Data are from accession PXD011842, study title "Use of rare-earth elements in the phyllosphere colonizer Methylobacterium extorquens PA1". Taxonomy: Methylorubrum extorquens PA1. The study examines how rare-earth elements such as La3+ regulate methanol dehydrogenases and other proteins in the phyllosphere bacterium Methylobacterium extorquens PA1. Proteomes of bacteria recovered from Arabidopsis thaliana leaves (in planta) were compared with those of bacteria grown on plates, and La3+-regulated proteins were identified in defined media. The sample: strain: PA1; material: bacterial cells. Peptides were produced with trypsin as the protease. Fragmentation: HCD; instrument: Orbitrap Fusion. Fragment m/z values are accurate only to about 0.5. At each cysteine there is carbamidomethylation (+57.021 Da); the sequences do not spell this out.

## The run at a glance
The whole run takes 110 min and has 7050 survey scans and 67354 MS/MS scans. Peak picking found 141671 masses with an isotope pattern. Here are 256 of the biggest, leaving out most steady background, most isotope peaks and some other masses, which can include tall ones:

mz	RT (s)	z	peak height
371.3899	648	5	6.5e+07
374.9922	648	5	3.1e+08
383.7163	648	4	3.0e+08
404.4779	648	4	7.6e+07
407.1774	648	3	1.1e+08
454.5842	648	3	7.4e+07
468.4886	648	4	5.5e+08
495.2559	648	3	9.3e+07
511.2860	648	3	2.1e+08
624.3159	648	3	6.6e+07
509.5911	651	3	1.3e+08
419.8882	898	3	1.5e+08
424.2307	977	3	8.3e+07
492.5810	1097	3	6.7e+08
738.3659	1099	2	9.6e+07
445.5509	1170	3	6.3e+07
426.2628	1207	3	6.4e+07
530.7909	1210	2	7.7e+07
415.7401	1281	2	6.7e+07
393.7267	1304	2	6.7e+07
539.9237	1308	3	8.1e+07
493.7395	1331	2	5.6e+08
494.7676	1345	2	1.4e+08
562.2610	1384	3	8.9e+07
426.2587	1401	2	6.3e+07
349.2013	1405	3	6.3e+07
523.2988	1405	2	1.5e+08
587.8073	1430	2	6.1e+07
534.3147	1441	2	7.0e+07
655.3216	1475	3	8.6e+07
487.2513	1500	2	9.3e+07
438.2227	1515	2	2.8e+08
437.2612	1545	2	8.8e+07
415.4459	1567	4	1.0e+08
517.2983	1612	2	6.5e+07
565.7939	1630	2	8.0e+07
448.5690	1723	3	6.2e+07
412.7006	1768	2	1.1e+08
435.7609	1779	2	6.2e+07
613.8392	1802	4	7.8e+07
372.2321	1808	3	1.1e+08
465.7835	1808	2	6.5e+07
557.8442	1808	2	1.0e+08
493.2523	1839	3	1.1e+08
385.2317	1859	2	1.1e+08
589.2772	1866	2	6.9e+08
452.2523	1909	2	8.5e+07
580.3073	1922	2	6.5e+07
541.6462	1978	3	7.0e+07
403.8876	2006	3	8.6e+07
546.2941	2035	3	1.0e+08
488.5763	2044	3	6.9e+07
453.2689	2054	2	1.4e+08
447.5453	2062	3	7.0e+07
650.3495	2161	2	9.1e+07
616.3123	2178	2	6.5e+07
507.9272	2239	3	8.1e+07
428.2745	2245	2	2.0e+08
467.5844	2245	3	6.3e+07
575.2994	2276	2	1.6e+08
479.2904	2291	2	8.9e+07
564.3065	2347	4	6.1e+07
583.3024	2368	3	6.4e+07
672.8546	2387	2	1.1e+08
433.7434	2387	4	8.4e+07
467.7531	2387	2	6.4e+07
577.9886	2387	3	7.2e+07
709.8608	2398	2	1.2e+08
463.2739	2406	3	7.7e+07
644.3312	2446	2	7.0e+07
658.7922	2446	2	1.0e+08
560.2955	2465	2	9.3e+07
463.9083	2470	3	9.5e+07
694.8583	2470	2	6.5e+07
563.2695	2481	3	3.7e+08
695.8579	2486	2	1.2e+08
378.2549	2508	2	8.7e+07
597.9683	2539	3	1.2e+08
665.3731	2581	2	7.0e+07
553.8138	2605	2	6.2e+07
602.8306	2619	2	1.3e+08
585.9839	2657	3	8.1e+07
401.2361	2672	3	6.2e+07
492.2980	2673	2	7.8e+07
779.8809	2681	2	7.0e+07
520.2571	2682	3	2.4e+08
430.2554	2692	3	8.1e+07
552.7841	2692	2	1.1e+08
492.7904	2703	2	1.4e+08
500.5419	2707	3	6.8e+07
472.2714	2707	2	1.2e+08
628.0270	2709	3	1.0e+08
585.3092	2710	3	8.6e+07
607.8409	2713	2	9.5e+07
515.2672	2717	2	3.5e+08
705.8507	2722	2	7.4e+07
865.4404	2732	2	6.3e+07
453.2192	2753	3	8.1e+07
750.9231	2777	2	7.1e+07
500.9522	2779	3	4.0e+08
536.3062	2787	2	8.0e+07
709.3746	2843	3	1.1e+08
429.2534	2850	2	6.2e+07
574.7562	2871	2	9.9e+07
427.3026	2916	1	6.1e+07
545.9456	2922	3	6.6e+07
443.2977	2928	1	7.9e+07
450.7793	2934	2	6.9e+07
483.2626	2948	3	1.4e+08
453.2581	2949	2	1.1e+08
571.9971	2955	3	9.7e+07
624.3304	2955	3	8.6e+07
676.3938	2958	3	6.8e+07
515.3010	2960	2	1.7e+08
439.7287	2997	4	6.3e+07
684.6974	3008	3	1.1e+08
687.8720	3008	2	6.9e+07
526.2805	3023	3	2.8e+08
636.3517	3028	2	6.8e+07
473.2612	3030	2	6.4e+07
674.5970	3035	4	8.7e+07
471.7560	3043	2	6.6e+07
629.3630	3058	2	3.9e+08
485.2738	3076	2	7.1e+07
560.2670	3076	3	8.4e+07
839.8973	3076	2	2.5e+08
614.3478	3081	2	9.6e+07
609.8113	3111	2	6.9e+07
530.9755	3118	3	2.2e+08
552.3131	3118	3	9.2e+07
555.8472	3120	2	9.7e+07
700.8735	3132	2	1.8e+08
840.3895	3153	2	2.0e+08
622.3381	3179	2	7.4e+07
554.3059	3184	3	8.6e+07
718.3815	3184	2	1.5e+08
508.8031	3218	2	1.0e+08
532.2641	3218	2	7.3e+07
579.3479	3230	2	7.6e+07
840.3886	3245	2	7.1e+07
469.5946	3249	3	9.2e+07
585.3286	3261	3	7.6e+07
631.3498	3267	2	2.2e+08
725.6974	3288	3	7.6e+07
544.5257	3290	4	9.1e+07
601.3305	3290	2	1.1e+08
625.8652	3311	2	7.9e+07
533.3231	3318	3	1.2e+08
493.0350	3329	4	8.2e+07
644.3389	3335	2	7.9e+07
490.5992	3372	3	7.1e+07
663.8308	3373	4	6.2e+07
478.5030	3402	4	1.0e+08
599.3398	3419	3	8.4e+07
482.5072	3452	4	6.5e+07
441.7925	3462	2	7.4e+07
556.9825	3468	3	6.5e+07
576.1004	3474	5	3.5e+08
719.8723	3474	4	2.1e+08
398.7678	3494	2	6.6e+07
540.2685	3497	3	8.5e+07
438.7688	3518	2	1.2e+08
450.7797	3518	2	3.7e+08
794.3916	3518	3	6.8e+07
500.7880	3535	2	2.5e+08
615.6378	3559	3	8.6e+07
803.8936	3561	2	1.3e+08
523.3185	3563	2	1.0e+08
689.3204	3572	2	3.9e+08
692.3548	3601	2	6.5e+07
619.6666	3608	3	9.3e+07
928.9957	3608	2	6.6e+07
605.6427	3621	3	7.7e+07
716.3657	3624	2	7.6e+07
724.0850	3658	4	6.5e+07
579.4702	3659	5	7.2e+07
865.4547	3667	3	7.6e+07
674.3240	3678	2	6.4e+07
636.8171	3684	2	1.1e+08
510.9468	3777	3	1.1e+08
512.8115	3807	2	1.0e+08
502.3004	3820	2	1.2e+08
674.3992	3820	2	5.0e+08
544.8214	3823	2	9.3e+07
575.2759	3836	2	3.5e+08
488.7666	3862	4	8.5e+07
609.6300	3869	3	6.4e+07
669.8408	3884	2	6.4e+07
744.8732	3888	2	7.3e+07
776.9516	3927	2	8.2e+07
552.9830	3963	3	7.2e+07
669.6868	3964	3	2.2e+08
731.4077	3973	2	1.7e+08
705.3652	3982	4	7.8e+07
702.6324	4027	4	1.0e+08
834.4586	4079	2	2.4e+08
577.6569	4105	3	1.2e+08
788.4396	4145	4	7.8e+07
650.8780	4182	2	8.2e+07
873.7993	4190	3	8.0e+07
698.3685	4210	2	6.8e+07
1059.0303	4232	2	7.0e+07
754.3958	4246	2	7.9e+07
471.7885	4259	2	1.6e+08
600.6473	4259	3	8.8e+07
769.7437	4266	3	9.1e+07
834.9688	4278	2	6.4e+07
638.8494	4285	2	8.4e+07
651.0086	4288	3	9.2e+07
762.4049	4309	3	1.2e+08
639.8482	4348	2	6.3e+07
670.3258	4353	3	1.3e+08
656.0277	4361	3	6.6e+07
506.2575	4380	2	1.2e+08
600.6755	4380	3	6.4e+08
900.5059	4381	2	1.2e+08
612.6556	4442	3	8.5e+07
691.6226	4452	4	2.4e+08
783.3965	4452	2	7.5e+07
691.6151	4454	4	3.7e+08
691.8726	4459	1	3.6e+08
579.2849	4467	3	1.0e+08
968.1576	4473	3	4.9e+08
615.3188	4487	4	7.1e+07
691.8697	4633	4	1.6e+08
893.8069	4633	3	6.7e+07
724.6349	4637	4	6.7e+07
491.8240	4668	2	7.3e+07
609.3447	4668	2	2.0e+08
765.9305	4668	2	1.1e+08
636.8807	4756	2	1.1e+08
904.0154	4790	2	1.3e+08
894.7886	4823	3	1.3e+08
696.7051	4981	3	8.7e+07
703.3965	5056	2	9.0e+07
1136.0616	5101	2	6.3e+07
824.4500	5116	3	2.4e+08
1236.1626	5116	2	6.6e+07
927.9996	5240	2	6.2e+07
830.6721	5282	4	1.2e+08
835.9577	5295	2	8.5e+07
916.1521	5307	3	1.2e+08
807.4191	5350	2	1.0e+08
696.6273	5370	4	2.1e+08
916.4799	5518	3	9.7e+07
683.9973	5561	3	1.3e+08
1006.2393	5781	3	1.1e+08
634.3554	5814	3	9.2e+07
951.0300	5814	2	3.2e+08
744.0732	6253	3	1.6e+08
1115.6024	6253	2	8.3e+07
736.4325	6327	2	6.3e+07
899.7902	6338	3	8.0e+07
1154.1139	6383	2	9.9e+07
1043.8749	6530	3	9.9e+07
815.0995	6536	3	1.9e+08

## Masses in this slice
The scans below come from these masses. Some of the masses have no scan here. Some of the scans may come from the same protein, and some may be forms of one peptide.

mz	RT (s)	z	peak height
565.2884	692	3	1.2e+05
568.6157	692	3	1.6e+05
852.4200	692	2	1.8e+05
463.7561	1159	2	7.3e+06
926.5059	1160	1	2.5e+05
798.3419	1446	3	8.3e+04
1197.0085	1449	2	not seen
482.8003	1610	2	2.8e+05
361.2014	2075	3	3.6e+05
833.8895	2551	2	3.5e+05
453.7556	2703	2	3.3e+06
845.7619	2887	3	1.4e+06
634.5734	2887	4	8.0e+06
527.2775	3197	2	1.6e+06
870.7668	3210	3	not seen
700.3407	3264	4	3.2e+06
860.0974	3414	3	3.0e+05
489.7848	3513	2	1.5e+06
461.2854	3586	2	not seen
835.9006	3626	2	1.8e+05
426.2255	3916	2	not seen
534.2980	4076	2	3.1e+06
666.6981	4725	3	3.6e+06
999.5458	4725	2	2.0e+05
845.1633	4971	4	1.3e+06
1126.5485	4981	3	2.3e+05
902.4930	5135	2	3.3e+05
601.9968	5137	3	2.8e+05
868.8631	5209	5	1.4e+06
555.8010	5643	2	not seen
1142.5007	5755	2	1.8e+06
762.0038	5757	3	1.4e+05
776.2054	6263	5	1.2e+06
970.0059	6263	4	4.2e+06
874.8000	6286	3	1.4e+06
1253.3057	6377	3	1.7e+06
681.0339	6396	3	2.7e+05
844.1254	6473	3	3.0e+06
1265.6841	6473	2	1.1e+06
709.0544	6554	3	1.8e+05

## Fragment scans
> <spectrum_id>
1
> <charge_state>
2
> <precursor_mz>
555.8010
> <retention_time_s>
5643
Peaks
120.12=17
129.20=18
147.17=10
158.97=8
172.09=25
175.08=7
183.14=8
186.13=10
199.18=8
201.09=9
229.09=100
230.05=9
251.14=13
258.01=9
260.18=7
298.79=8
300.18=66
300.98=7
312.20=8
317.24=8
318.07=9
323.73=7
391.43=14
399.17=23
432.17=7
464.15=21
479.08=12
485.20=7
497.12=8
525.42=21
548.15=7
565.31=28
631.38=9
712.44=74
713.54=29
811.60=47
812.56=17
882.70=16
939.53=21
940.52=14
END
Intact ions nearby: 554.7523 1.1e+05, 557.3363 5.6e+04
Peptide matches:
1. (+43.01)-GAGAVFTFGLK: 90%
Matched peaks: b3 229.09 | y6 712.44 | b4 300.18 | y7 811.60 | y6 isotope 713.54 | y5 565.31 | b2 172.09 | b5 399.17 | y9 939.53 | y1-H2O 129.20 | imm(F) 120.12 | y7 isotope 812.56 | y9 isotope 940.52 | y1 147.17 | a3 201.09 | y3 317.24 | y2 260.18

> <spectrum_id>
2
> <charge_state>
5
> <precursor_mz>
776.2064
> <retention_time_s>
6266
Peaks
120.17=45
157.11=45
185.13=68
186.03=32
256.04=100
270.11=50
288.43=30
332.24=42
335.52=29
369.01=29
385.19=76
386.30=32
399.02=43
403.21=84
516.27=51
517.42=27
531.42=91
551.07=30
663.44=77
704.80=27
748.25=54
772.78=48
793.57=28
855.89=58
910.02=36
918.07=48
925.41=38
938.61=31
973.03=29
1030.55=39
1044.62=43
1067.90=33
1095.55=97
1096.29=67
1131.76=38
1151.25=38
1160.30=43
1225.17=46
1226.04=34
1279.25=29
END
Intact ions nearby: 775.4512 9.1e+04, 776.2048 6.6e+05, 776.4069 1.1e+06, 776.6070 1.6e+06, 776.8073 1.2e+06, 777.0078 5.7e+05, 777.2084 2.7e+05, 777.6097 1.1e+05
Peptide matches:
1. IAALEGGTAALAVASGHAAEFLTLHALMQPGDEFIAANK: 90%
Matched peaks: b3 256.04 | y10++ 531.42 | y4 403.21 | y6 663.44 | y4-H2O 385.19 | b2 185.13 | y5 516.27 | a2 157.11 | imm(F) 120.17 | y3 332.24 | b27++ 1279.25 | b4 369.01

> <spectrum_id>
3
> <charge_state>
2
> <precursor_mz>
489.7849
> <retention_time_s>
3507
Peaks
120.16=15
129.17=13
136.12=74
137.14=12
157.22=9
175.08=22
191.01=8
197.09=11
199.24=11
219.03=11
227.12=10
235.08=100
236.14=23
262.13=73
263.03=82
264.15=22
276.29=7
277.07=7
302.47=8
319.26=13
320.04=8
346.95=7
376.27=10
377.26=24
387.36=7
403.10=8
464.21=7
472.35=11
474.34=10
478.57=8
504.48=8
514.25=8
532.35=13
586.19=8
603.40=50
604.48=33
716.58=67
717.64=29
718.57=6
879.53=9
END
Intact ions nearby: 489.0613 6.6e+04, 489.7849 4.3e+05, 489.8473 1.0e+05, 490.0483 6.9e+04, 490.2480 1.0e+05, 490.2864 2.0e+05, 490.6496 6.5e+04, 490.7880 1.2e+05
Peptide matches:
1. VYLLIDSR: 99%
Matched peaks: a2 235.08 | b2 263.03 | imm(Y) 136.12 | y2 262.13 | y6 716.58 | y5 603.40 | y6 isotope 717.64 | y3 377.26 | y1 175.08 | y4-H2O or b4-NH3 472.35 | b3 376.27 | y1-H2O 157.22 | y7 879.53 | y5++ 302.47 | y5-NH3 586.19

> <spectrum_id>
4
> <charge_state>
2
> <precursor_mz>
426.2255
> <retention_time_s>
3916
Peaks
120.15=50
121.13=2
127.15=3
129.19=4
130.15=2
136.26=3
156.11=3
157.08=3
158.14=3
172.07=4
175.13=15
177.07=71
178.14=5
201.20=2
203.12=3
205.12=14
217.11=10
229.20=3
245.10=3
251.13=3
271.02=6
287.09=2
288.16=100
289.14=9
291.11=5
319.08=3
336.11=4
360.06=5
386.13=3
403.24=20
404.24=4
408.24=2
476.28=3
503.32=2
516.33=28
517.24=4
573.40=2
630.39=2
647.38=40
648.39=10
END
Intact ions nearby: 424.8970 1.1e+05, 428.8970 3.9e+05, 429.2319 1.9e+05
Peptide matches:
1. GFMLDLR: 99%
Matched peaks: y2 288.16 | a2 177.07 | imm(F) 120.15 | y5 647.38 | y4 516.33 | y3 403.24 | y1 175.13 | b2 205.12 | y5 isotope 648.39 | y3 isotope 404.24 | y4 isotope 517.24 | b3 336.11 | y1-H2O 157.08 | y5-NH3 630.39

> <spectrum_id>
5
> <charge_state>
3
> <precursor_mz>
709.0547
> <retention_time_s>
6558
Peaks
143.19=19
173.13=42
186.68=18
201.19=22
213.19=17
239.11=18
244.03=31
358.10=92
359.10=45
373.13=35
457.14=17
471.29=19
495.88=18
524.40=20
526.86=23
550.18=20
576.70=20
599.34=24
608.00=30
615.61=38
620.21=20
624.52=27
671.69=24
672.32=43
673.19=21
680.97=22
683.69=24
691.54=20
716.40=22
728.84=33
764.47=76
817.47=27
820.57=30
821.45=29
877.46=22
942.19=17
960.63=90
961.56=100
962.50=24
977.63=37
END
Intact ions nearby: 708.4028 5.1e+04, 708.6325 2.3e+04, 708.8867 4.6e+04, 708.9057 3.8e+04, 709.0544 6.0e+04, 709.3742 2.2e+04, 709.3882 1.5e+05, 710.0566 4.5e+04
Peptide matches:
1. (+43.01)-EAELLALLMQEVNRPISR: 90%
Matched peaks: y11++ 672.32 | b1 173.13 | y10++ 615.61 | b3 373.13 | y12++ 728.84 | b2 244.03 | y14++ 820.57 | b5 599.34 | y15++ 877.46 | y9++ 550.18

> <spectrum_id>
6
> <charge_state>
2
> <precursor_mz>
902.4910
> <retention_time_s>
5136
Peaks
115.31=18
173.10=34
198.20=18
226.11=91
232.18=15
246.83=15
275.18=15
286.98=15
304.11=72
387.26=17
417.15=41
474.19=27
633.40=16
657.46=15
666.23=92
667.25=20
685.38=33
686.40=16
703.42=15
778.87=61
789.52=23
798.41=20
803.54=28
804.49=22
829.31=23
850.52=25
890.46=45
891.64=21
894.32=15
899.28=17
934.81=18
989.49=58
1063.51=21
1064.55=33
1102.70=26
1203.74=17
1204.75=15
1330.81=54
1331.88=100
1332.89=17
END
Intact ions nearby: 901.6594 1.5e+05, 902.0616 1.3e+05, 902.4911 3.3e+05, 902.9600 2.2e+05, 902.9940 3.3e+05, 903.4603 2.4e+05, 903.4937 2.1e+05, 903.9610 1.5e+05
Peptide matches:
1. FTPQPGIFLGLTTAANR: 90%
Matched peaks: y13++ 666.23 | y15++ 778.87 | y13 1330.81 | y8 803.54 | b4 474.19 | y16++ 829.31 | y10 1063.51 | y6 633.40 | prec-NH3++ 894.32

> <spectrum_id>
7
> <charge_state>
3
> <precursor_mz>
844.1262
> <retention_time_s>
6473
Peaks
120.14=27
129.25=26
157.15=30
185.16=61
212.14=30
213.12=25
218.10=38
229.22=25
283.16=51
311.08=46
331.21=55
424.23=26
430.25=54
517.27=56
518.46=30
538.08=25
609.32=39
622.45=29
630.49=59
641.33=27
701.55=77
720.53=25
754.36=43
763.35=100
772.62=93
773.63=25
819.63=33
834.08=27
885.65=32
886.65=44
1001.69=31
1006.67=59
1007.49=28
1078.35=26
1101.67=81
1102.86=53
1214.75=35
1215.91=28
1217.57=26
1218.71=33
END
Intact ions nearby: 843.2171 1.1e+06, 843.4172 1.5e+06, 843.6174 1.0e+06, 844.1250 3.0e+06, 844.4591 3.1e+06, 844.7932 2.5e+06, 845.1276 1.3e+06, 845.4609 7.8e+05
Peptide matches:
1. AIFCESIANPGGVITDIAALSVIAK: 99%
Matched peaks: y16++ 763.35 | y8 772.62 | y11 1101.67 | y7 701.55 | b2 185.16 | y6 630.49 | b9 1006.67 | y5 517.27 | y3 331.21 | y4 430.25 | y11 isotope 1102.86 | b12++ 609.32 | y2 218.10 | y12 1214.75 | y9 885.65 | a2 157.15 | y12 isotope 1215.91 | b9 isotope 1007.49 | imm(F) 120.14 | b12 1217.57 | y1-H2O 129.25 | y8 isotope 773.63

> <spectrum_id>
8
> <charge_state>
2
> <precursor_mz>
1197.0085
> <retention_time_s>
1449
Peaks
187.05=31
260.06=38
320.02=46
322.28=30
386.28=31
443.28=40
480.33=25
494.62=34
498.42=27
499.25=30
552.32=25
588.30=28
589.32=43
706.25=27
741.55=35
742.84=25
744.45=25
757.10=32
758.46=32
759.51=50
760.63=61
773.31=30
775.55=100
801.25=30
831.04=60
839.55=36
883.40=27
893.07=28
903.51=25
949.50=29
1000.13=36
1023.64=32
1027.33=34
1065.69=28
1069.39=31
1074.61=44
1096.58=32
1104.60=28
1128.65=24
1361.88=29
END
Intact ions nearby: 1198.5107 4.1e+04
Peptide matches:
1. QMQQMAEGQEGEGQQEGQSQGK: 60%
Matched peaks: b2 260.06 | b4-NH3 499.25 | y13 1361.88 | y11++ 588.30 | b4-H2O 498.42

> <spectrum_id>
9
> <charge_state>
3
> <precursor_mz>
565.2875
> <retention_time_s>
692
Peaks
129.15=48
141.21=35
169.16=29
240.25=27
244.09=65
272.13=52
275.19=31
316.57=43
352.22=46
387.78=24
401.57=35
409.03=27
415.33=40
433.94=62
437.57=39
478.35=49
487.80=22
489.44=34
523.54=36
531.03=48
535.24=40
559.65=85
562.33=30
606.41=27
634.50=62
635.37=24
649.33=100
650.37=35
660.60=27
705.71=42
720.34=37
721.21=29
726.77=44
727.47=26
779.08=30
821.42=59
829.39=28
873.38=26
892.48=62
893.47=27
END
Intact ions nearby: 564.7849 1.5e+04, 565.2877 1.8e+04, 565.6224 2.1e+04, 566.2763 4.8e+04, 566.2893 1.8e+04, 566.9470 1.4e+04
Peptide matches:
1. HGPKDVPAATASTGEQK: 99%
Matched peaks: y6 649.33 | prec-H2O+++ 559.65 | y9 892.48 | y8 821.42 | y1-H2O 129.15 | y11++ 531.03 | b5 535.24 | b9++ 437.57 | y7 720.34 | b11++ 523.54 | b8++ 401.57 | y6 isotope 650.37 | y2 275.19 | y5 562.33 | y16++ 779.08 | a6 606.41 | y9 isotope 893.47 | b9 873.38 | b10++ 487.80

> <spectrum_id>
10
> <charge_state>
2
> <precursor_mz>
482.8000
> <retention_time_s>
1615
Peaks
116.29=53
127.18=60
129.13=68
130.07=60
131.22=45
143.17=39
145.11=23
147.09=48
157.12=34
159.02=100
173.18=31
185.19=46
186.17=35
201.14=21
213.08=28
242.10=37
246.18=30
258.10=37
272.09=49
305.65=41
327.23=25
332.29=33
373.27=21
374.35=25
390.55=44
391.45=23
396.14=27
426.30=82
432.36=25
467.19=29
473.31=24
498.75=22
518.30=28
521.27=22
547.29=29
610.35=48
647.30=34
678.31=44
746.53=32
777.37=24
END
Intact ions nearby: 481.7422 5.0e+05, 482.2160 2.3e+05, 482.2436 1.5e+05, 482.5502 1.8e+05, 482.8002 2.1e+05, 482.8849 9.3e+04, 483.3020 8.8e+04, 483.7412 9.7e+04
Peptide matches:
1. IAGIHAALAK: 99%
Matched peaks: y9++ 426.30 | y1-H2O 129.13 | y6 610.35 | y1 147.09 | b2 185.19 | y6++ 305.65 | b3 242.10 | a2 157.12 | b8++ 374.35 | a4 327.23 | y5 473.31 | y2-NH3 201.14

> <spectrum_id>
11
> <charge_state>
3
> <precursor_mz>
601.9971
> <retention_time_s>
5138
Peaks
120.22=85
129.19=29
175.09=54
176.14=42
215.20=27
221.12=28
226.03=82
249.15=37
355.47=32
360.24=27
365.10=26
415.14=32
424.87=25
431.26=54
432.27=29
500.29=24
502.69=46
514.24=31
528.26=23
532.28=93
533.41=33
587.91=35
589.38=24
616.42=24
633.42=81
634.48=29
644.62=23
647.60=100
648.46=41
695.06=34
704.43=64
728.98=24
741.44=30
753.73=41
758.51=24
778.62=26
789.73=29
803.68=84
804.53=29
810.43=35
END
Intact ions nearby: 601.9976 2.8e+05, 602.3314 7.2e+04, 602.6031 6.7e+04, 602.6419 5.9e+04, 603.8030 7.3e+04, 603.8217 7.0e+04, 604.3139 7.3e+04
Peptide matches:
1. FTPQPGIFLGLTTAANR: 99%
Matched peaks: y5 532.28 | imm(F) 120.22 | y6 633.42 | y1 175.09 | y4 431.26 | b2 249.15 | y5 isotope 533.41 | b7 741.44 | y6 isotope 634.48 | a2 221.12 | y3 360.24 | y15++ 778.62 | b15++ 758.51 | y6-NH3 616.42

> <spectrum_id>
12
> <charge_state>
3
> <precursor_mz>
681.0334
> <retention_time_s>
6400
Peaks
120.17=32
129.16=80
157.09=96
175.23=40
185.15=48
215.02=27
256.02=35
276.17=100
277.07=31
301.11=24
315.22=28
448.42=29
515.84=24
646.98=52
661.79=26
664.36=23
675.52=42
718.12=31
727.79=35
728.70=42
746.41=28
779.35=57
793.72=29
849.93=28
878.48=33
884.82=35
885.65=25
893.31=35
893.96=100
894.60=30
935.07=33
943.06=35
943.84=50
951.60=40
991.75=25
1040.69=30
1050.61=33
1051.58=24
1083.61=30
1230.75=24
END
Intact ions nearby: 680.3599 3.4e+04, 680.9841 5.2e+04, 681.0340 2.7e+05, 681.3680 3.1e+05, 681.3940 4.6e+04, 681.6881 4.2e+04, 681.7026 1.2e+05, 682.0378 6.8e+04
Peptide matches:
1. (+43.01)-LVSNLQLFSHLANIGDTR: 90%
Matched peaks: y2 276.17 | y16++ 893.96 | b1 157.09 | a1 129.16 | y6 675.52 | y1 175.23 | y17++ 943.06 | b2 256.02 | imm(F) 120.17 | y10 1083.61 | y4 448.42 | y7 746.41 | y15++ 849.93 | a3 315.22 | y11 1230.75

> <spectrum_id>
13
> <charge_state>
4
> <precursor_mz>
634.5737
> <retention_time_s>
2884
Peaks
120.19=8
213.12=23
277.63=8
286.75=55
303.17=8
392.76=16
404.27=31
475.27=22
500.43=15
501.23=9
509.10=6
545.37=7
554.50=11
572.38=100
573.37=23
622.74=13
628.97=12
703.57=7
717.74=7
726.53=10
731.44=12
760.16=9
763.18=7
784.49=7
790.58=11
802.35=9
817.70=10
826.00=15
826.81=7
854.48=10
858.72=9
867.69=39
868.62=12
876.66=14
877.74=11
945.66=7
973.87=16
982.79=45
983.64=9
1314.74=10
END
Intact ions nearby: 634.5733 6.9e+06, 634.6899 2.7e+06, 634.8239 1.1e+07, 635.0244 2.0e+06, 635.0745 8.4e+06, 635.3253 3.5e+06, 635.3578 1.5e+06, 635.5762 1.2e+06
Peptide matches:
1. TDRQPGFNTLAIHAGATPDPATGAR: 99%
Matched peaks: y6 572.38 | y6++ 286.75 | b19++ 982.79 | y18++ 867.69 | y4 404.27 | y6 isotope 573.37 | y5 475.27 | y8++ or b7-H2O++ 392.76 | b9-H2O++ 500.43 | b16++ 826.00 | b17++ 876.66 | b15++ 790.58 | b13++ 726.53 | b12 1314.74 | b7 802.35 | y18-H2O++ 858.72 | y16++ 760.16 | y3 303.17 | imm(F) 120.19 | y15++ 703.57

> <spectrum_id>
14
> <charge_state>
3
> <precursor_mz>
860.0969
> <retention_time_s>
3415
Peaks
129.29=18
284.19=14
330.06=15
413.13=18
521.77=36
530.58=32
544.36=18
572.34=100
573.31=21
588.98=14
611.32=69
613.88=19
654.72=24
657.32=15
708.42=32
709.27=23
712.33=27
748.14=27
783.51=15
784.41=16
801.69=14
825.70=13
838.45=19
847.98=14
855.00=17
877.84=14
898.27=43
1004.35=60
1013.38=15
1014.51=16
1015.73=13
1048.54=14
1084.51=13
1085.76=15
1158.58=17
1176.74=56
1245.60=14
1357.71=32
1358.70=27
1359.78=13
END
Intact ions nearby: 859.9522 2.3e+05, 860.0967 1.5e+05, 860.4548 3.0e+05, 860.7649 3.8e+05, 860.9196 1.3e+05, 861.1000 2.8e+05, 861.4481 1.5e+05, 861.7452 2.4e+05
Peptide matches:
1. (+43.01)-TDRQPGFNTLAIHAGATPDPATGAR: 25%
Matched peaks: y6 572.34 | y13++ 611.32 | b19++ 1004.35 | b17++ 898.27 | b9++ 530.58 | b12 1357.71 | b13++ 748.14 | b12 isotope 1358.70 | y6 isotope 573.31 | b16-H2O++ 838.45 | b4 544.36 | y8 784.41 | b14++ 783.51 | y11 1013.38 | y17-H2O++ 801.69 | y12 1084.51

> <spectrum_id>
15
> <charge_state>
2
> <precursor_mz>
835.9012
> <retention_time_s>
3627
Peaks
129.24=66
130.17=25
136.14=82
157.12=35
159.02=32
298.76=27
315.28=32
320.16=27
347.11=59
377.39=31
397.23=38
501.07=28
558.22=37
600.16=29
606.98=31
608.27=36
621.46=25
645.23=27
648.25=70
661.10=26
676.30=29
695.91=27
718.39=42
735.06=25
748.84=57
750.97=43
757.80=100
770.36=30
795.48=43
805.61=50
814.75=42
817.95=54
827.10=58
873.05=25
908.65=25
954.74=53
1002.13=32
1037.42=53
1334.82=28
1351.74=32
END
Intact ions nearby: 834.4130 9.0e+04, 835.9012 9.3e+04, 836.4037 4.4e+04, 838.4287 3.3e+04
Peptide matches:
1. (+43.01)-LYGGSINQFNHSYK: 85%
Matched peaks: y13++ 757.80 | imm(Y) 136.14 | y5 648.25 | a1 129.24 | prec-H2O++ 827.10 | y8 1037.42 | y6 795.48 | y3 397.23 | b1 157.12 | y12 1351.74 | b3 377.39 | y12++ 676.30 | b2 320.16

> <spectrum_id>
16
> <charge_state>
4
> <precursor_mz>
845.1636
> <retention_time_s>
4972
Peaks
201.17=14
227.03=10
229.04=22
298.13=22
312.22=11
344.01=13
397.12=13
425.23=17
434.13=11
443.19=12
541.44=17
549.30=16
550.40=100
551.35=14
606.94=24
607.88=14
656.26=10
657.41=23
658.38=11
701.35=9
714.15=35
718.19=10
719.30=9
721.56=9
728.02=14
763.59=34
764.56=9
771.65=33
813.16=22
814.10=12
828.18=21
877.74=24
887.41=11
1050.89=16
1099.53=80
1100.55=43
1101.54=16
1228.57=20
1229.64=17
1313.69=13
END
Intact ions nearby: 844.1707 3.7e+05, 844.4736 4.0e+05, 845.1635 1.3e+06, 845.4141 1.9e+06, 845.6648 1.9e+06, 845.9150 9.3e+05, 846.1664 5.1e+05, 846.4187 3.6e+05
Peptide matches:
1. VEDALSAARDEAPEAVVLDITLPDGSGHDVCR: 90%
Matched peaks: y10++ 550.40 | y10 1099.53 | y10 isotope 1100.55 | y13++ 714.15 | b15++ 763.59 | y14++ 771.65 | y16++ 877.74 | y11++ 606.94 | y12++ 657.41 | b2 229.04 | b16++ 813.16 | y15++ 828.18 | b12 1228.57 | b12 isotope 1229.64 | y30+++ 1050.89 | y4 549.30 | a2 201.17 | b14++ 728.02 | y12 1313.69 | b4-H2O 397.12 | y3 434.13 | y8 887.41

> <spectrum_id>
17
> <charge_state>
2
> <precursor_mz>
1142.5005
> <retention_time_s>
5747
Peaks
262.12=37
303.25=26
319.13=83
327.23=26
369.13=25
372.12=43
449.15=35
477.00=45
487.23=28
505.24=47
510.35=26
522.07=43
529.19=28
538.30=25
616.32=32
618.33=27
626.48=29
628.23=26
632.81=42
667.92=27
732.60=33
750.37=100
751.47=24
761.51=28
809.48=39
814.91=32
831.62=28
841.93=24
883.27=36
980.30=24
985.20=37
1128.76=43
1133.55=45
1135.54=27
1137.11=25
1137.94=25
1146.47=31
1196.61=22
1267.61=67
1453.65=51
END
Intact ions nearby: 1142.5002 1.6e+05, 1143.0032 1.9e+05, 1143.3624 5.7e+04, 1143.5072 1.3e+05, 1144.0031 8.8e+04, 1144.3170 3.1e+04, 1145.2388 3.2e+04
Peptide matches:
1. NFGWQVVWADTDDPDSFER: 99%
Matched peaks: y6 750.37 | b3 319.13 | y11 1267.61 | y12 1453.65 | b4 505.24 | prec-H2O++ 1133.55 | b2 262.12 | b5-NH3 616.32 | b7 831.62 | b4-H2O 487.23 | y4 538.30 | y8 980.30 | y6 isotope 751.47 | y10 1196.61

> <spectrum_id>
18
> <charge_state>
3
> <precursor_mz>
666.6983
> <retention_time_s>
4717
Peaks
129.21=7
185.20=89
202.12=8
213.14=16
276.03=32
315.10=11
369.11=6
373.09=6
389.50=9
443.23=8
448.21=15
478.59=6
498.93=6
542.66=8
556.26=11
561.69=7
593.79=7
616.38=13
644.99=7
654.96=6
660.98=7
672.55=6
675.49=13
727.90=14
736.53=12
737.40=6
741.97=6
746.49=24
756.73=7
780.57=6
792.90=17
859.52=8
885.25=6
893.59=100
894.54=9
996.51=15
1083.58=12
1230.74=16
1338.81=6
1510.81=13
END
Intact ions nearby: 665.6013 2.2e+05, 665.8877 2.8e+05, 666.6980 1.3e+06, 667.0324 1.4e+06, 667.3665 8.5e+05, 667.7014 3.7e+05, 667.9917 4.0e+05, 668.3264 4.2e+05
Relative to scan 12, this peptide measures about 43.01 Da lighter. The peaks in common include that scan's y2, y4, y6, y7, y10, y11 and y16++. Shifted by that mass: that scan's b2 to 213.14.
Peptide matches:
1. LVSNLQLFSHLANIGDTR: 99%
Matched peaks: y16++ 893.59 | a2 185.20 | y2 276.03 | y7 746.49 | y14++ 792.90 | b2 213.14 | y11 1230.74 | y9 996.51 | y4 448.21 | y6 675.49 | y10 1083.58 | y13++ 736.53 | y8 859.52 | prec-H2O+++ 660.98 | y9++ 498.93 | y12++ 672.55

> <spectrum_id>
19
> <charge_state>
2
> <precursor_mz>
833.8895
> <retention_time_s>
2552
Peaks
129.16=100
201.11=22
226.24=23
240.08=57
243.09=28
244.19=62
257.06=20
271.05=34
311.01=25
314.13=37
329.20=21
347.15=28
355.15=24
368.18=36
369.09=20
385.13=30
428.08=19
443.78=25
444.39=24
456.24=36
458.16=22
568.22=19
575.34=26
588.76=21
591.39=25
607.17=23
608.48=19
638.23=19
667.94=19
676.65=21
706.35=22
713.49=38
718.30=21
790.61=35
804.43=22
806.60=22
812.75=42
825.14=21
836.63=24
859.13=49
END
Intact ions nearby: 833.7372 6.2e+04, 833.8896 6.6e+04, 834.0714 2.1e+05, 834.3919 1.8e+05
Peptide matches:
1. AAQNAEYEAQFAEKP: 99%
Matched peaks: y2 244.19 | b4-NH3 368.18 | b5 456.24 | y7 790.61 | b3 271.05 | b4 385.13 | a3 243.09 | y5 591.39 | y3-H2O 355.15 | y4 444.39 | y2-H2O 226.24 | prec-H2O++ 825.14 | b6-NH3 568.22

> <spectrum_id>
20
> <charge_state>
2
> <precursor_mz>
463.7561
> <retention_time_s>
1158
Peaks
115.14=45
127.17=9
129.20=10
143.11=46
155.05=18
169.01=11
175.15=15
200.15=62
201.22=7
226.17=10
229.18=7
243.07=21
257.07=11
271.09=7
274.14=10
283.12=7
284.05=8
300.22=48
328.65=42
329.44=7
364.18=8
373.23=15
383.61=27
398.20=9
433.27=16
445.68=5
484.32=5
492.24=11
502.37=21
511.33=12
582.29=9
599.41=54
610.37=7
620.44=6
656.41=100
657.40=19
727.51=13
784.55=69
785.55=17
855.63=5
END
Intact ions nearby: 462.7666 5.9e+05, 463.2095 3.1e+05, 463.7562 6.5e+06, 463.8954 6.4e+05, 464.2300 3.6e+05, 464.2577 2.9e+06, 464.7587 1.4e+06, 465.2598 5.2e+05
Peptide matches:
1. AAGAGPEVVR: 99%
Matched peaks: y6 656.41 | y8 784.55 | b3 200.15 | y5 599.41 | y5++ 300.22 | b2 143.11 | a2 115.14 | y6++ 328.65 | y4 502.37 | y6 isotope 657.40 | y8 isotope 785.55 | y1 175.15 | y3 373.23 | y7 727.51 | y2 274.14 | y5-NH3 582.29 | y7++ 364.18 | b4 271.09 | y4-H2O 484.32 | y9 855.63

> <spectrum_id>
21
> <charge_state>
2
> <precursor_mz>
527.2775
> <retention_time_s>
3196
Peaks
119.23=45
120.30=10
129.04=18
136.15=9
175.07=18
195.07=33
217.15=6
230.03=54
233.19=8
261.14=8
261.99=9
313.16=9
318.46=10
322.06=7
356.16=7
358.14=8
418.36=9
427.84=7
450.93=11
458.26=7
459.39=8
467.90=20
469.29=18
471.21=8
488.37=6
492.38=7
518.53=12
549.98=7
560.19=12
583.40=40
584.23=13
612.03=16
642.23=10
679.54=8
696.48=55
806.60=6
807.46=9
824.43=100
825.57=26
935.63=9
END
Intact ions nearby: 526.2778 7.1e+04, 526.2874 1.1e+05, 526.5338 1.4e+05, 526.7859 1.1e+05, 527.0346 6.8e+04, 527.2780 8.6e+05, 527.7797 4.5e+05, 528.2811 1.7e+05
Peptide matches:
1. TQQLNFFR: 99%
Matched peaks: y6 824.43 | y5 696.48 | b2 230.03 | y4 583.40 | y6 isotope 825.57 | y1 175.07 | y3 469.29 | y4 isotope 584.23 | prec-H2O++ 518.53 | y6-NH3 807.46 | b4 471.21 | b3 358.14 | y2 322.06

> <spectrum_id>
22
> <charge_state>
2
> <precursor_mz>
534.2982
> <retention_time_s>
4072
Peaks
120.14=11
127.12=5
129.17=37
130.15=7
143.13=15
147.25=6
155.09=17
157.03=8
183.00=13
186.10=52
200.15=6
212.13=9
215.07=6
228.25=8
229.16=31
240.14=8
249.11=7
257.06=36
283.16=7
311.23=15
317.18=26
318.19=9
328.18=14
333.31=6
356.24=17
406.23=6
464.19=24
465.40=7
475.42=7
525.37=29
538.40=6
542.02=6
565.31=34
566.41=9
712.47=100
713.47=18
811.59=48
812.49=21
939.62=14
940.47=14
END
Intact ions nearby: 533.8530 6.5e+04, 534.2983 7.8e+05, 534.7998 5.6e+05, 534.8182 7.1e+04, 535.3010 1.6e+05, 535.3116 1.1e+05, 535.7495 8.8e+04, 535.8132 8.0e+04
Relative to scan 1, this peptide measures about 43.01 Da lighter. Shared peaks include that scan's y1, y3, y5, y6, y7 and y9. Shifted by that mass: that scan's b2 to 129.17, b3 to 186.10, b4 to 257.06, b5 to 356.24.
Peptide matches:
1. GAGAVFTFGLK: 99%
Matched peaks: y6 712.47 | b3 186.10 | y7 811.59 | b2 129.17 | b4 257.06 | y5 565.31 | a4 229.16 | prec-H2O++ 525.37 | y3 317.18 | y4 464.19 | y7 isotope 812.49 | y6 isotope 713.47 | b5 356.24 | y9 939.62 | a5 328.18 | imm(F) 120.14 | y5 isotope 566.41 | b4-NH3 240.14 | a6 475.42 | y5++ 283.16 | y1 147.25 | y7++ 406.23

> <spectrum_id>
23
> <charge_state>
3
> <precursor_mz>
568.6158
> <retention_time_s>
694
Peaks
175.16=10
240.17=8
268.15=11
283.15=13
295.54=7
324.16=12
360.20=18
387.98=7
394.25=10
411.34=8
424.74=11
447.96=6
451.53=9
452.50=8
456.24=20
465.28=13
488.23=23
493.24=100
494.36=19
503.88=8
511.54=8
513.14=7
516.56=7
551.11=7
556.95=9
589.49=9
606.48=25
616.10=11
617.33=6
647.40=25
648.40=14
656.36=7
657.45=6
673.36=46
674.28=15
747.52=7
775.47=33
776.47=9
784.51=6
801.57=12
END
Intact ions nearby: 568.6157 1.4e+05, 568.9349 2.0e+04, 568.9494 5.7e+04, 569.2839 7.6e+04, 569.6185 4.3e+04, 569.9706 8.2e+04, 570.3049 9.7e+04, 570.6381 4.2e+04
Peptide matches:
1. (-17.03)-QRPQPGQQQGQQGQR: 99%
Matched peaks: b4 493.24 | y6 673.36 | b7 775.47 | y11++ 606.48 | b6 647.40 | y4 488.23 | b4 isotope 494.36 | y3 360.20 | y6 isotope 674.28 | y8++ or a4 465.28 | b6++ 324.16 | b2 268.15 | y1 175.16 | b7 isotope 776.47 | a2 240.17 | y6-NH3 656.36 | b9++ 516.56

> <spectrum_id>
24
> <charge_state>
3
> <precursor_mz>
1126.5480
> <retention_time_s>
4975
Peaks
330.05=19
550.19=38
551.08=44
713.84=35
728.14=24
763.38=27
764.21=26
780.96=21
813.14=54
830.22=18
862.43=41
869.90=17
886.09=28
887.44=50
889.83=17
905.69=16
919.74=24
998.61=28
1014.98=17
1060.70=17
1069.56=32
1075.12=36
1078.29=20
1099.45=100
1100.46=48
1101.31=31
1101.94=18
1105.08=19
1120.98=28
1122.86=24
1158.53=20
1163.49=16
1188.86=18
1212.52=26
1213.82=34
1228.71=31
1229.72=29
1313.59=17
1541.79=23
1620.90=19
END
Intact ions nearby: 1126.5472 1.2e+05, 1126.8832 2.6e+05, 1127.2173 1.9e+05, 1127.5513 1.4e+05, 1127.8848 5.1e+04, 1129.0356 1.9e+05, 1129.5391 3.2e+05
Same neutral mass as scan 16, in a different charge state and at about the same time. The peaks in common include scan 16's b14++, b15++, b16++, y8, y10, y10++, y12 and y13++.
Peptide matches:
1. VEDALSAARDEAPEAVVLDITLPDGSGHDVCR: 90%
Matched peaks: y10 1099.45 | b16++ 813.14 | y8 887.44 | y10 isotope 1100.46 | b17++ 862.43 | y10++ 550.19 | y13++ 713.84 | b12 1228.71 | b12 isotope 1229.72 | prec-H2O+++ 1120.98 | b15++ 763.38 | y11 1212.52 | b14++ 728.14 | y14 1541.79 | y7 830.22 | b23++ 1188.86 | y12 1313.59

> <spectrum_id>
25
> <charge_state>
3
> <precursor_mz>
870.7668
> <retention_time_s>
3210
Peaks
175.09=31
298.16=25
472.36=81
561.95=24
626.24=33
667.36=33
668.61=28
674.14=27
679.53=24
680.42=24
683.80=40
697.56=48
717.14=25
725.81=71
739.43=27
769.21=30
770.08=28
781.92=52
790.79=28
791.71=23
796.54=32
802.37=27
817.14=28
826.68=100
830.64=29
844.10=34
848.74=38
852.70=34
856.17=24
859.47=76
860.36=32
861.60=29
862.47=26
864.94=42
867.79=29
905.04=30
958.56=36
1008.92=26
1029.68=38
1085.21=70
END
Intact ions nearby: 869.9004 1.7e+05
Peptide matches:
1. KGGTAHDPASSIEDTLAVGQSDPVTR as its M+1 isotope: 90%
Matched peaks: b17++ 826.68 | y4 472.36 | y8 859.47 | b16-H2O++ 781.92 | b14++ 683.80 | y10 or y20++ 1029.68 | y9 958.56 | b13++ 626.24 | b7 667.36 | y8 isotope 860.36 | y1 175.09 | b16++ 790.79 | y7 802.37 | b12++ 561.95

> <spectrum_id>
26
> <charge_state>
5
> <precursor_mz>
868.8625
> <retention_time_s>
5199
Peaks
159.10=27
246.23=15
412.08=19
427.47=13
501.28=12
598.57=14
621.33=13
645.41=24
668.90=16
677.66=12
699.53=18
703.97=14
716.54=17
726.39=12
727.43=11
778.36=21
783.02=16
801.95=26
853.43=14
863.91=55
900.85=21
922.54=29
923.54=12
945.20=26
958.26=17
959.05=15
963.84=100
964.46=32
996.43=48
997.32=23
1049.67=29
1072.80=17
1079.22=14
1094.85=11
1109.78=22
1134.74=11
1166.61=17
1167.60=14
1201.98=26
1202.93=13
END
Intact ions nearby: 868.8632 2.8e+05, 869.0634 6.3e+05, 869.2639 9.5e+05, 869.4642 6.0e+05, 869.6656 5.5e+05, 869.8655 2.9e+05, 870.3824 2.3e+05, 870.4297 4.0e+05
Peptide matches: no peptide assigned

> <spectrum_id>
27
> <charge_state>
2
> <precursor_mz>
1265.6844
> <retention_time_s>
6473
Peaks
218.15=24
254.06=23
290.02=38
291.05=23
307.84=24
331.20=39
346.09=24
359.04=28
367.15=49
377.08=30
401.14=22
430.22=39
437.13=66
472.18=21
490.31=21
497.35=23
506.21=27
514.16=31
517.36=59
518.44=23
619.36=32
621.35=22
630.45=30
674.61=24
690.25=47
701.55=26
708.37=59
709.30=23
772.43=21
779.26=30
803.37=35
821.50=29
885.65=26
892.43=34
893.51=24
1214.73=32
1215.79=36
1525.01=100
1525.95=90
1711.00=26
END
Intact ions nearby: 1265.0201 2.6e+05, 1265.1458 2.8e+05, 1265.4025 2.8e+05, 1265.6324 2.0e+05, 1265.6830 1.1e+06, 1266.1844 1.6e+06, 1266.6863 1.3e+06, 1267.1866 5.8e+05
Same neutral mass as scan 7, in a different charge state and at about the same time. Shared peaks include that scan's y3, y4, y5, y6, y7, y8, y9 and y12.
Peptide matches:
1. AIFCESIANPGGVITDIAALSVIAK: 99%
Matched peaks: y16 1525.01 | y16 isotope 1525.95 | y5 517.36 | b6 708.37 | b6-H2O 690.25 | y3 331.20 | y4 430.22 | b7-H2O 803.37 | b8 892.43 | y12 1214.73 | y6 630.45 | b7 821.50 | y7 701.55 | y9 885.65 | y2 218.15 | b8 isotope 893.51 | b6 isotope 709.30 | y5 isotope 518.44 | b5 621.35 | y8 772.43

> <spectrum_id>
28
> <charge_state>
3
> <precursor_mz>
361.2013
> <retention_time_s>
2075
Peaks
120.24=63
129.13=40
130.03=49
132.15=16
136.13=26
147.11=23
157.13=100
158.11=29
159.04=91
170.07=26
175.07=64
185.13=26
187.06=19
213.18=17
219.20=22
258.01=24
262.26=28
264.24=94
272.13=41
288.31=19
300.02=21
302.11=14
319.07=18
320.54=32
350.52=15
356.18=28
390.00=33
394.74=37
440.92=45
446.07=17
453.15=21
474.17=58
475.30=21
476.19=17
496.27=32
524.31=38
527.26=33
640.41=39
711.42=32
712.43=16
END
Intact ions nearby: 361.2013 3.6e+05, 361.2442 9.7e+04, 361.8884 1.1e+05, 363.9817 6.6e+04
Peptide matches:
1. ALWALHQSR: 99%
Matched peaks: a2 or y1-H2O 157.13 | y4++ 264.24 | imm(W) 159.04 | y1 175.07 | y5 640.41 | y3 390.00 | y4 527.26 | y6 711.42 | y5++ 320.54 | y6++ 356.18 | y2 262.26 | b2 185.13 | y7+++ 300.02 | y6 isotope 712.43

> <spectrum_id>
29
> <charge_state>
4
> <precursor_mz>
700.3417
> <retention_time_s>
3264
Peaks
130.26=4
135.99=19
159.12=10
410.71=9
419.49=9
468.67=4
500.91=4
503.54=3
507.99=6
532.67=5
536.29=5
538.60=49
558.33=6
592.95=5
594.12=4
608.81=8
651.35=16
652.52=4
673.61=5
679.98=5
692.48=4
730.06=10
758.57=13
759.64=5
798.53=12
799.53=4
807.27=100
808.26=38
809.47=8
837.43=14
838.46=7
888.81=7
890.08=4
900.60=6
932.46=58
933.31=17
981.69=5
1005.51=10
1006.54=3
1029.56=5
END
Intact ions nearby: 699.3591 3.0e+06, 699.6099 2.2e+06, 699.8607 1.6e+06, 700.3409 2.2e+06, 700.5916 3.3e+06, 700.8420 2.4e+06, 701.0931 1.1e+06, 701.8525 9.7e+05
Peptide matches:
1. NHANVDWVSYPGLESDRYHALAQR: 99%
Matched peaks: y14++ 807.27 | y14+++ 538.60 | imm(Y) 135.99 | b6 651.35 | b7 837.43 | y13++ 758.57 | b9-H2O 1005.51 | imm(W) 159.12 | y12++ 730.06 | b7++ 419.49 | y10++ 608.81 | b7 isotope 838.46 | y15++ 888.81 | y8++ 507.99 | y5 558.33 | y17++ 981.69 | b5 536.29 | y15+++ 592.95 | y11++ 673.61 | b8++ 468.67 | b6 isotope 652.52

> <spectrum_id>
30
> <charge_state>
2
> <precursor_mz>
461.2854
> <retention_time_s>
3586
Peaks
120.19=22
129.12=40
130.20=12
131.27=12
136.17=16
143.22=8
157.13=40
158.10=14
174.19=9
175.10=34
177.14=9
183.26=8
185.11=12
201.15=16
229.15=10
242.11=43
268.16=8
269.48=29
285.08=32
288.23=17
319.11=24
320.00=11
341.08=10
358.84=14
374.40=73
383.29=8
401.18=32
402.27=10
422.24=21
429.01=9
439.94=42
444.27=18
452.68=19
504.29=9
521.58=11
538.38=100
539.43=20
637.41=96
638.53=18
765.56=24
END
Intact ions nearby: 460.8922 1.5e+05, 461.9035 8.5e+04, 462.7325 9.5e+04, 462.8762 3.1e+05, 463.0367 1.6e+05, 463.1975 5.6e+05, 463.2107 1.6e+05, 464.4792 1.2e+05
Peptide matches:
1. (+43.01)-LQVHLLR: 85%
Matched peaks: y4 538.38 | y5 637.41 | b6++ 374.40 | b1 157.13 | a1 129.12 | y1 175.10 | b2 285.08 | y3 401.18 | y6 765.56 | y4 isotope 539.43 | y5 isotope 638.53 | y2 288.23 | y3 isotope 402.27 | b4-NH3 504.29 | y3-H2O or y6++ 383.29 | b2-NH3 268.16

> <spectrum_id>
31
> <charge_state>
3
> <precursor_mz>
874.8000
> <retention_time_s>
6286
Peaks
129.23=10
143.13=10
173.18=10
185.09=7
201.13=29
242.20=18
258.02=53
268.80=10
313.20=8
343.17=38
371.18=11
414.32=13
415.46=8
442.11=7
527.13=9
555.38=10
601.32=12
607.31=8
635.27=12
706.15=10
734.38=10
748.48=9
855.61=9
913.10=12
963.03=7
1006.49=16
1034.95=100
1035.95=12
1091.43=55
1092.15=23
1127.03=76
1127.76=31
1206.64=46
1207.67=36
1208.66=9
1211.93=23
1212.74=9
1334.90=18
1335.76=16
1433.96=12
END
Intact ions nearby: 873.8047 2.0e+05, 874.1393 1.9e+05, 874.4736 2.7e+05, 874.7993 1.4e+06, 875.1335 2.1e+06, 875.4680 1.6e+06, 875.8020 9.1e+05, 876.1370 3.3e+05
Peptide matches:
1. AEGLALGADDYIVKPFVFDELLAR: 90%
Matched peaks: y18++ 1034.95 | y20++ 1127.03 | y19++ 1091.43 | b3 258.02 | y10 1206.64 | a4 343.17 | y10 isotope 1207.67 | b2 201.13 | y22++ 1211.93 | y11 1334.90 | y17++ 1006.49 | y11 isotope 1335.76 | a5 414.32 | y5 601.32 | y15++ 913.10 | y12 1433.96 | b4 371.18 | a2 173.18 | b6 555.38 | y14++ 855.61 | b15-H2O++ 748.48 | b5 442.11

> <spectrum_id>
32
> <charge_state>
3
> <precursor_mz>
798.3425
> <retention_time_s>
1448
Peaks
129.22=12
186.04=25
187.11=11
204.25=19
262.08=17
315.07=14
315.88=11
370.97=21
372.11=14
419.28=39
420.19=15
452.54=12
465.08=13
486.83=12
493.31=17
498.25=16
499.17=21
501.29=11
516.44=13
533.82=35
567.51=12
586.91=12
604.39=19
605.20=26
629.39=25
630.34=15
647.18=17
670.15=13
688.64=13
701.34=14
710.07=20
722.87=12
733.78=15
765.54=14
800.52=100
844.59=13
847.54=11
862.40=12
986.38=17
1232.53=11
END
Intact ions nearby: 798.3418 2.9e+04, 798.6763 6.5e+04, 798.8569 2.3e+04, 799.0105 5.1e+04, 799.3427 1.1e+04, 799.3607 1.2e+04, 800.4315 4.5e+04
Peptide matches:
1. QMQQMAEGQEGEGQQEGQSQGK: 90%
Matched peaks: y4 419.28 | b5-H2O 629.39 | y6 604.39 | y2 204.25 | b5 647.18 | b4-H2O 498.25 | y4 isotope 420.19 | b6-NH3 701.34 | b4 516.44 | y1-H2O 129.22 | y12 1232.53 | b7 847.54

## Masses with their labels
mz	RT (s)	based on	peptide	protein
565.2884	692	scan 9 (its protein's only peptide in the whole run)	HGPKDVPAATASTGEQK	recF (rests on one peptide)
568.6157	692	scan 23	(-17.03)-QRPQPGQQQGQQGQR	TIGR02302 family protein (B7KV09)
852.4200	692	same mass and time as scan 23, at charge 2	(-17.03)-QRPQPGQQQGQQGQR	TIGR02302 family protein (B7KV09)
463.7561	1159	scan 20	AAGAGPEVVR	O-acetylhomoserine/O-acetylserine sulfhydrylase (B7KPL7)
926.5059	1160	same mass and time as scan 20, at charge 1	AAGAGPEVVR	O-acetylhomoserine/O-acetylserine sulfhydrylase (B7KPL7)
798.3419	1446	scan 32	QMQQMAEGQEGEGQQEGQSQGK	TIGR02302 family protein (B7KV09)
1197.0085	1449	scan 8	QMQQMAEGQEGEGQQEGQSQGK (uncertain)	TIGR02302 family protein (B7KV09), if the peptide is right
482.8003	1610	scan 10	IAGIHAALAK	engB
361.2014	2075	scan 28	ALWALHQSR	TIGR02302 family protein (B7KV09)
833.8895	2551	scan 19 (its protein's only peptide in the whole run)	AAQNAEYEAQFAEKP	Uncharacterized protein (A0A1S1P1B8) (rests on one peptide)
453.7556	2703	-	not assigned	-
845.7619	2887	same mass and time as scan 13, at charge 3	TDRQPGFNTLAIHAGATPDPATGAR	O-acetylhomoserine/O-acetylserine sulfhydrylase (B7KPL7)
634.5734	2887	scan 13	TDRQPGFNTLAIHAGATPDPATGAR	O-acetylhomoserine/O-acetylserine sulfhydrylase (B7KPL7)
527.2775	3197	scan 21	TQQLNFFR	engB
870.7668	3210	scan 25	KGGTAHDPASSIEDTLAVGQSDPVTR as its M+1 isotope	TIGR02302 family protein (B7KV09)
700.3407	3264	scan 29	NHANVDWVSYPGLESDRYHALAQR	O-acetylhomoserine/O-acetylserine sulfhydrylase (B7KPL7)
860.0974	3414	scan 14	(+43.01)-TDRQPGFNTLAIHAGATPDPATGAR (only a guess)	O-acetylhomoserine/O-acetylserine sulfhydrylase (B7KPL7), if the peptide is right
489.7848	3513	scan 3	VYLLIDSR	engB
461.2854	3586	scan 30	(+43.01)-LQVHLLR	mxbM
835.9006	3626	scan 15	(+43.01)-LYGGSINQFNHSYK	O-acetylhomoserine/O-acetylserine sulfhydrylase (B7KPL7)
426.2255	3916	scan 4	GFMLDLR	mxbM
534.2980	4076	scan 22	GAGAVFTFGLK	O-acetylhomoserine/O-acetylserine sulfhydrylase (B7KPL7)
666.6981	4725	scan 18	LVSNLQLFSHLANIGDTR	O-acetylhomoserine/O-acetylserine sulfhydrylase (B7KPL7)
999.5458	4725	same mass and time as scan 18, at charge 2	LVSNLQLFSHLANIGDTR	O-acetylhomoserine/O-acetylserine sulfhydrylase (B7KPL7)
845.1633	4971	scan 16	VEDALSAARDEAPEAVVLDITLPDGSGHDVCR	mxbM
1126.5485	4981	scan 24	VEDALSAARDEAPEAVVLDITLPDGSGHDVCR	mxbM
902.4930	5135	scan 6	FTPQPGIFLGLTTAANR	TIGR02302 family protein (B7KV09)
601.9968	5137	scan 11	FTPQPGIFLGLTTAANR	TIGR02302 family protein (B7KV09)
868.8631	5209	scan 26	not assigned	-
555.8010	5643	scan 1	(+43.01)-GAGAVFTFGLK	O-acetylhomoserine/O-acetylserine sulfhydrylase (B7KPL7)
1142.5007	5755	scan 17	NFGWQVVWADTDDPDSFER	O-acetylhomoserine/O-acetylserine sulfhydrylase (B7KPL7)
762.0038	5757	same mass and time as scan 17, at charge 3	NFGWQVVWADTDDPDSFER	O-acetylhomoserine/O-acetylserine sulfhydrylase (B7KPL7)
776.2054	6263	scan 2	IAALEGGTAALAVASGHAAEFLTLHALMQPGDEFIAANK	O-acetylhomoserine/O-acetylserine sulfhydrylase (B7KPL7)
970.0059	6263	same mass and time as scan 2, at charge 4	IAALEGGTAALAVASGHAAEFLTLHALMQPGDEFIAANK	O-acetylhomoserine/O-acetylserine sulfhydrylase (B7KPL7)
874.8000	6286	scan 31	AEGLALGADDYIVKPFVFDELLAR	mxbM
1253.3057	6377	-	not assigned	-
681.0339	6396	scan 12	(+43.01)-LVSNLQLFSHLANIGDTR	O-acetylhomoserine/O-acetylserine sulfhydrylase (B7KPL7)
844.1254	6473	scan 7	AIFCESIANPGGVITDIAALSVIAK	O-acetylhomoserine/O-acetylserine sulfhydrylase (B7KPL7)
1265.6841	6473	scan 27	AIFCESIANPGGVITDIAALSVIAK	O-acetylhomoserine/O-acetylserine sulfhydrylase (B7KPL7)
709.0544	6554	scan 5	(+43.01)-EAELLALLMQEVNRPISR	mxbM

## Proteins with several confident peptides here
- Scans 1, 2, 7, 12, 13, 15, 17, 18, 20, 22, 27 and 29: 9 peptides of O-acetylhomoserine/O-acetylserine sulfhydrylase (Mchl_2764, B7KPL7, Methylorubrum extorquens). These scans cover residues 2-26, 72-143, 151-175, 311-334, 339-349, 358-375 and 396-405 of its 426 residues. Scan 14 may belong here too.
- Scans 3, 10 and 21: 3 peptides of Probable GTP-binding protein EngB (engB, A0A1S1P049, Methylorubrum extorquens). These scans cover residues 78-85, 128-135 and 175-184 of its 219 residues.
- Scans 4, 5, 16, 24, 30 and 31: 5 peptides of Response regulator (mxbM, Q49121, Methylorubrum extorquens). These scans cover residues 35-66, 90-120, 158-175 and 223-229 of its 235 residues.
- Scans 6, 11, 23, 25, 28 and 32: 5 peptides of TIGR02302 family protein (Mchl_1817, B7KV09, Methylorubrum extorquens). These scans cover residues 109-143, 482-498, 686-700 and 819-840 of its 910 residues. Scan 8 may belong here too.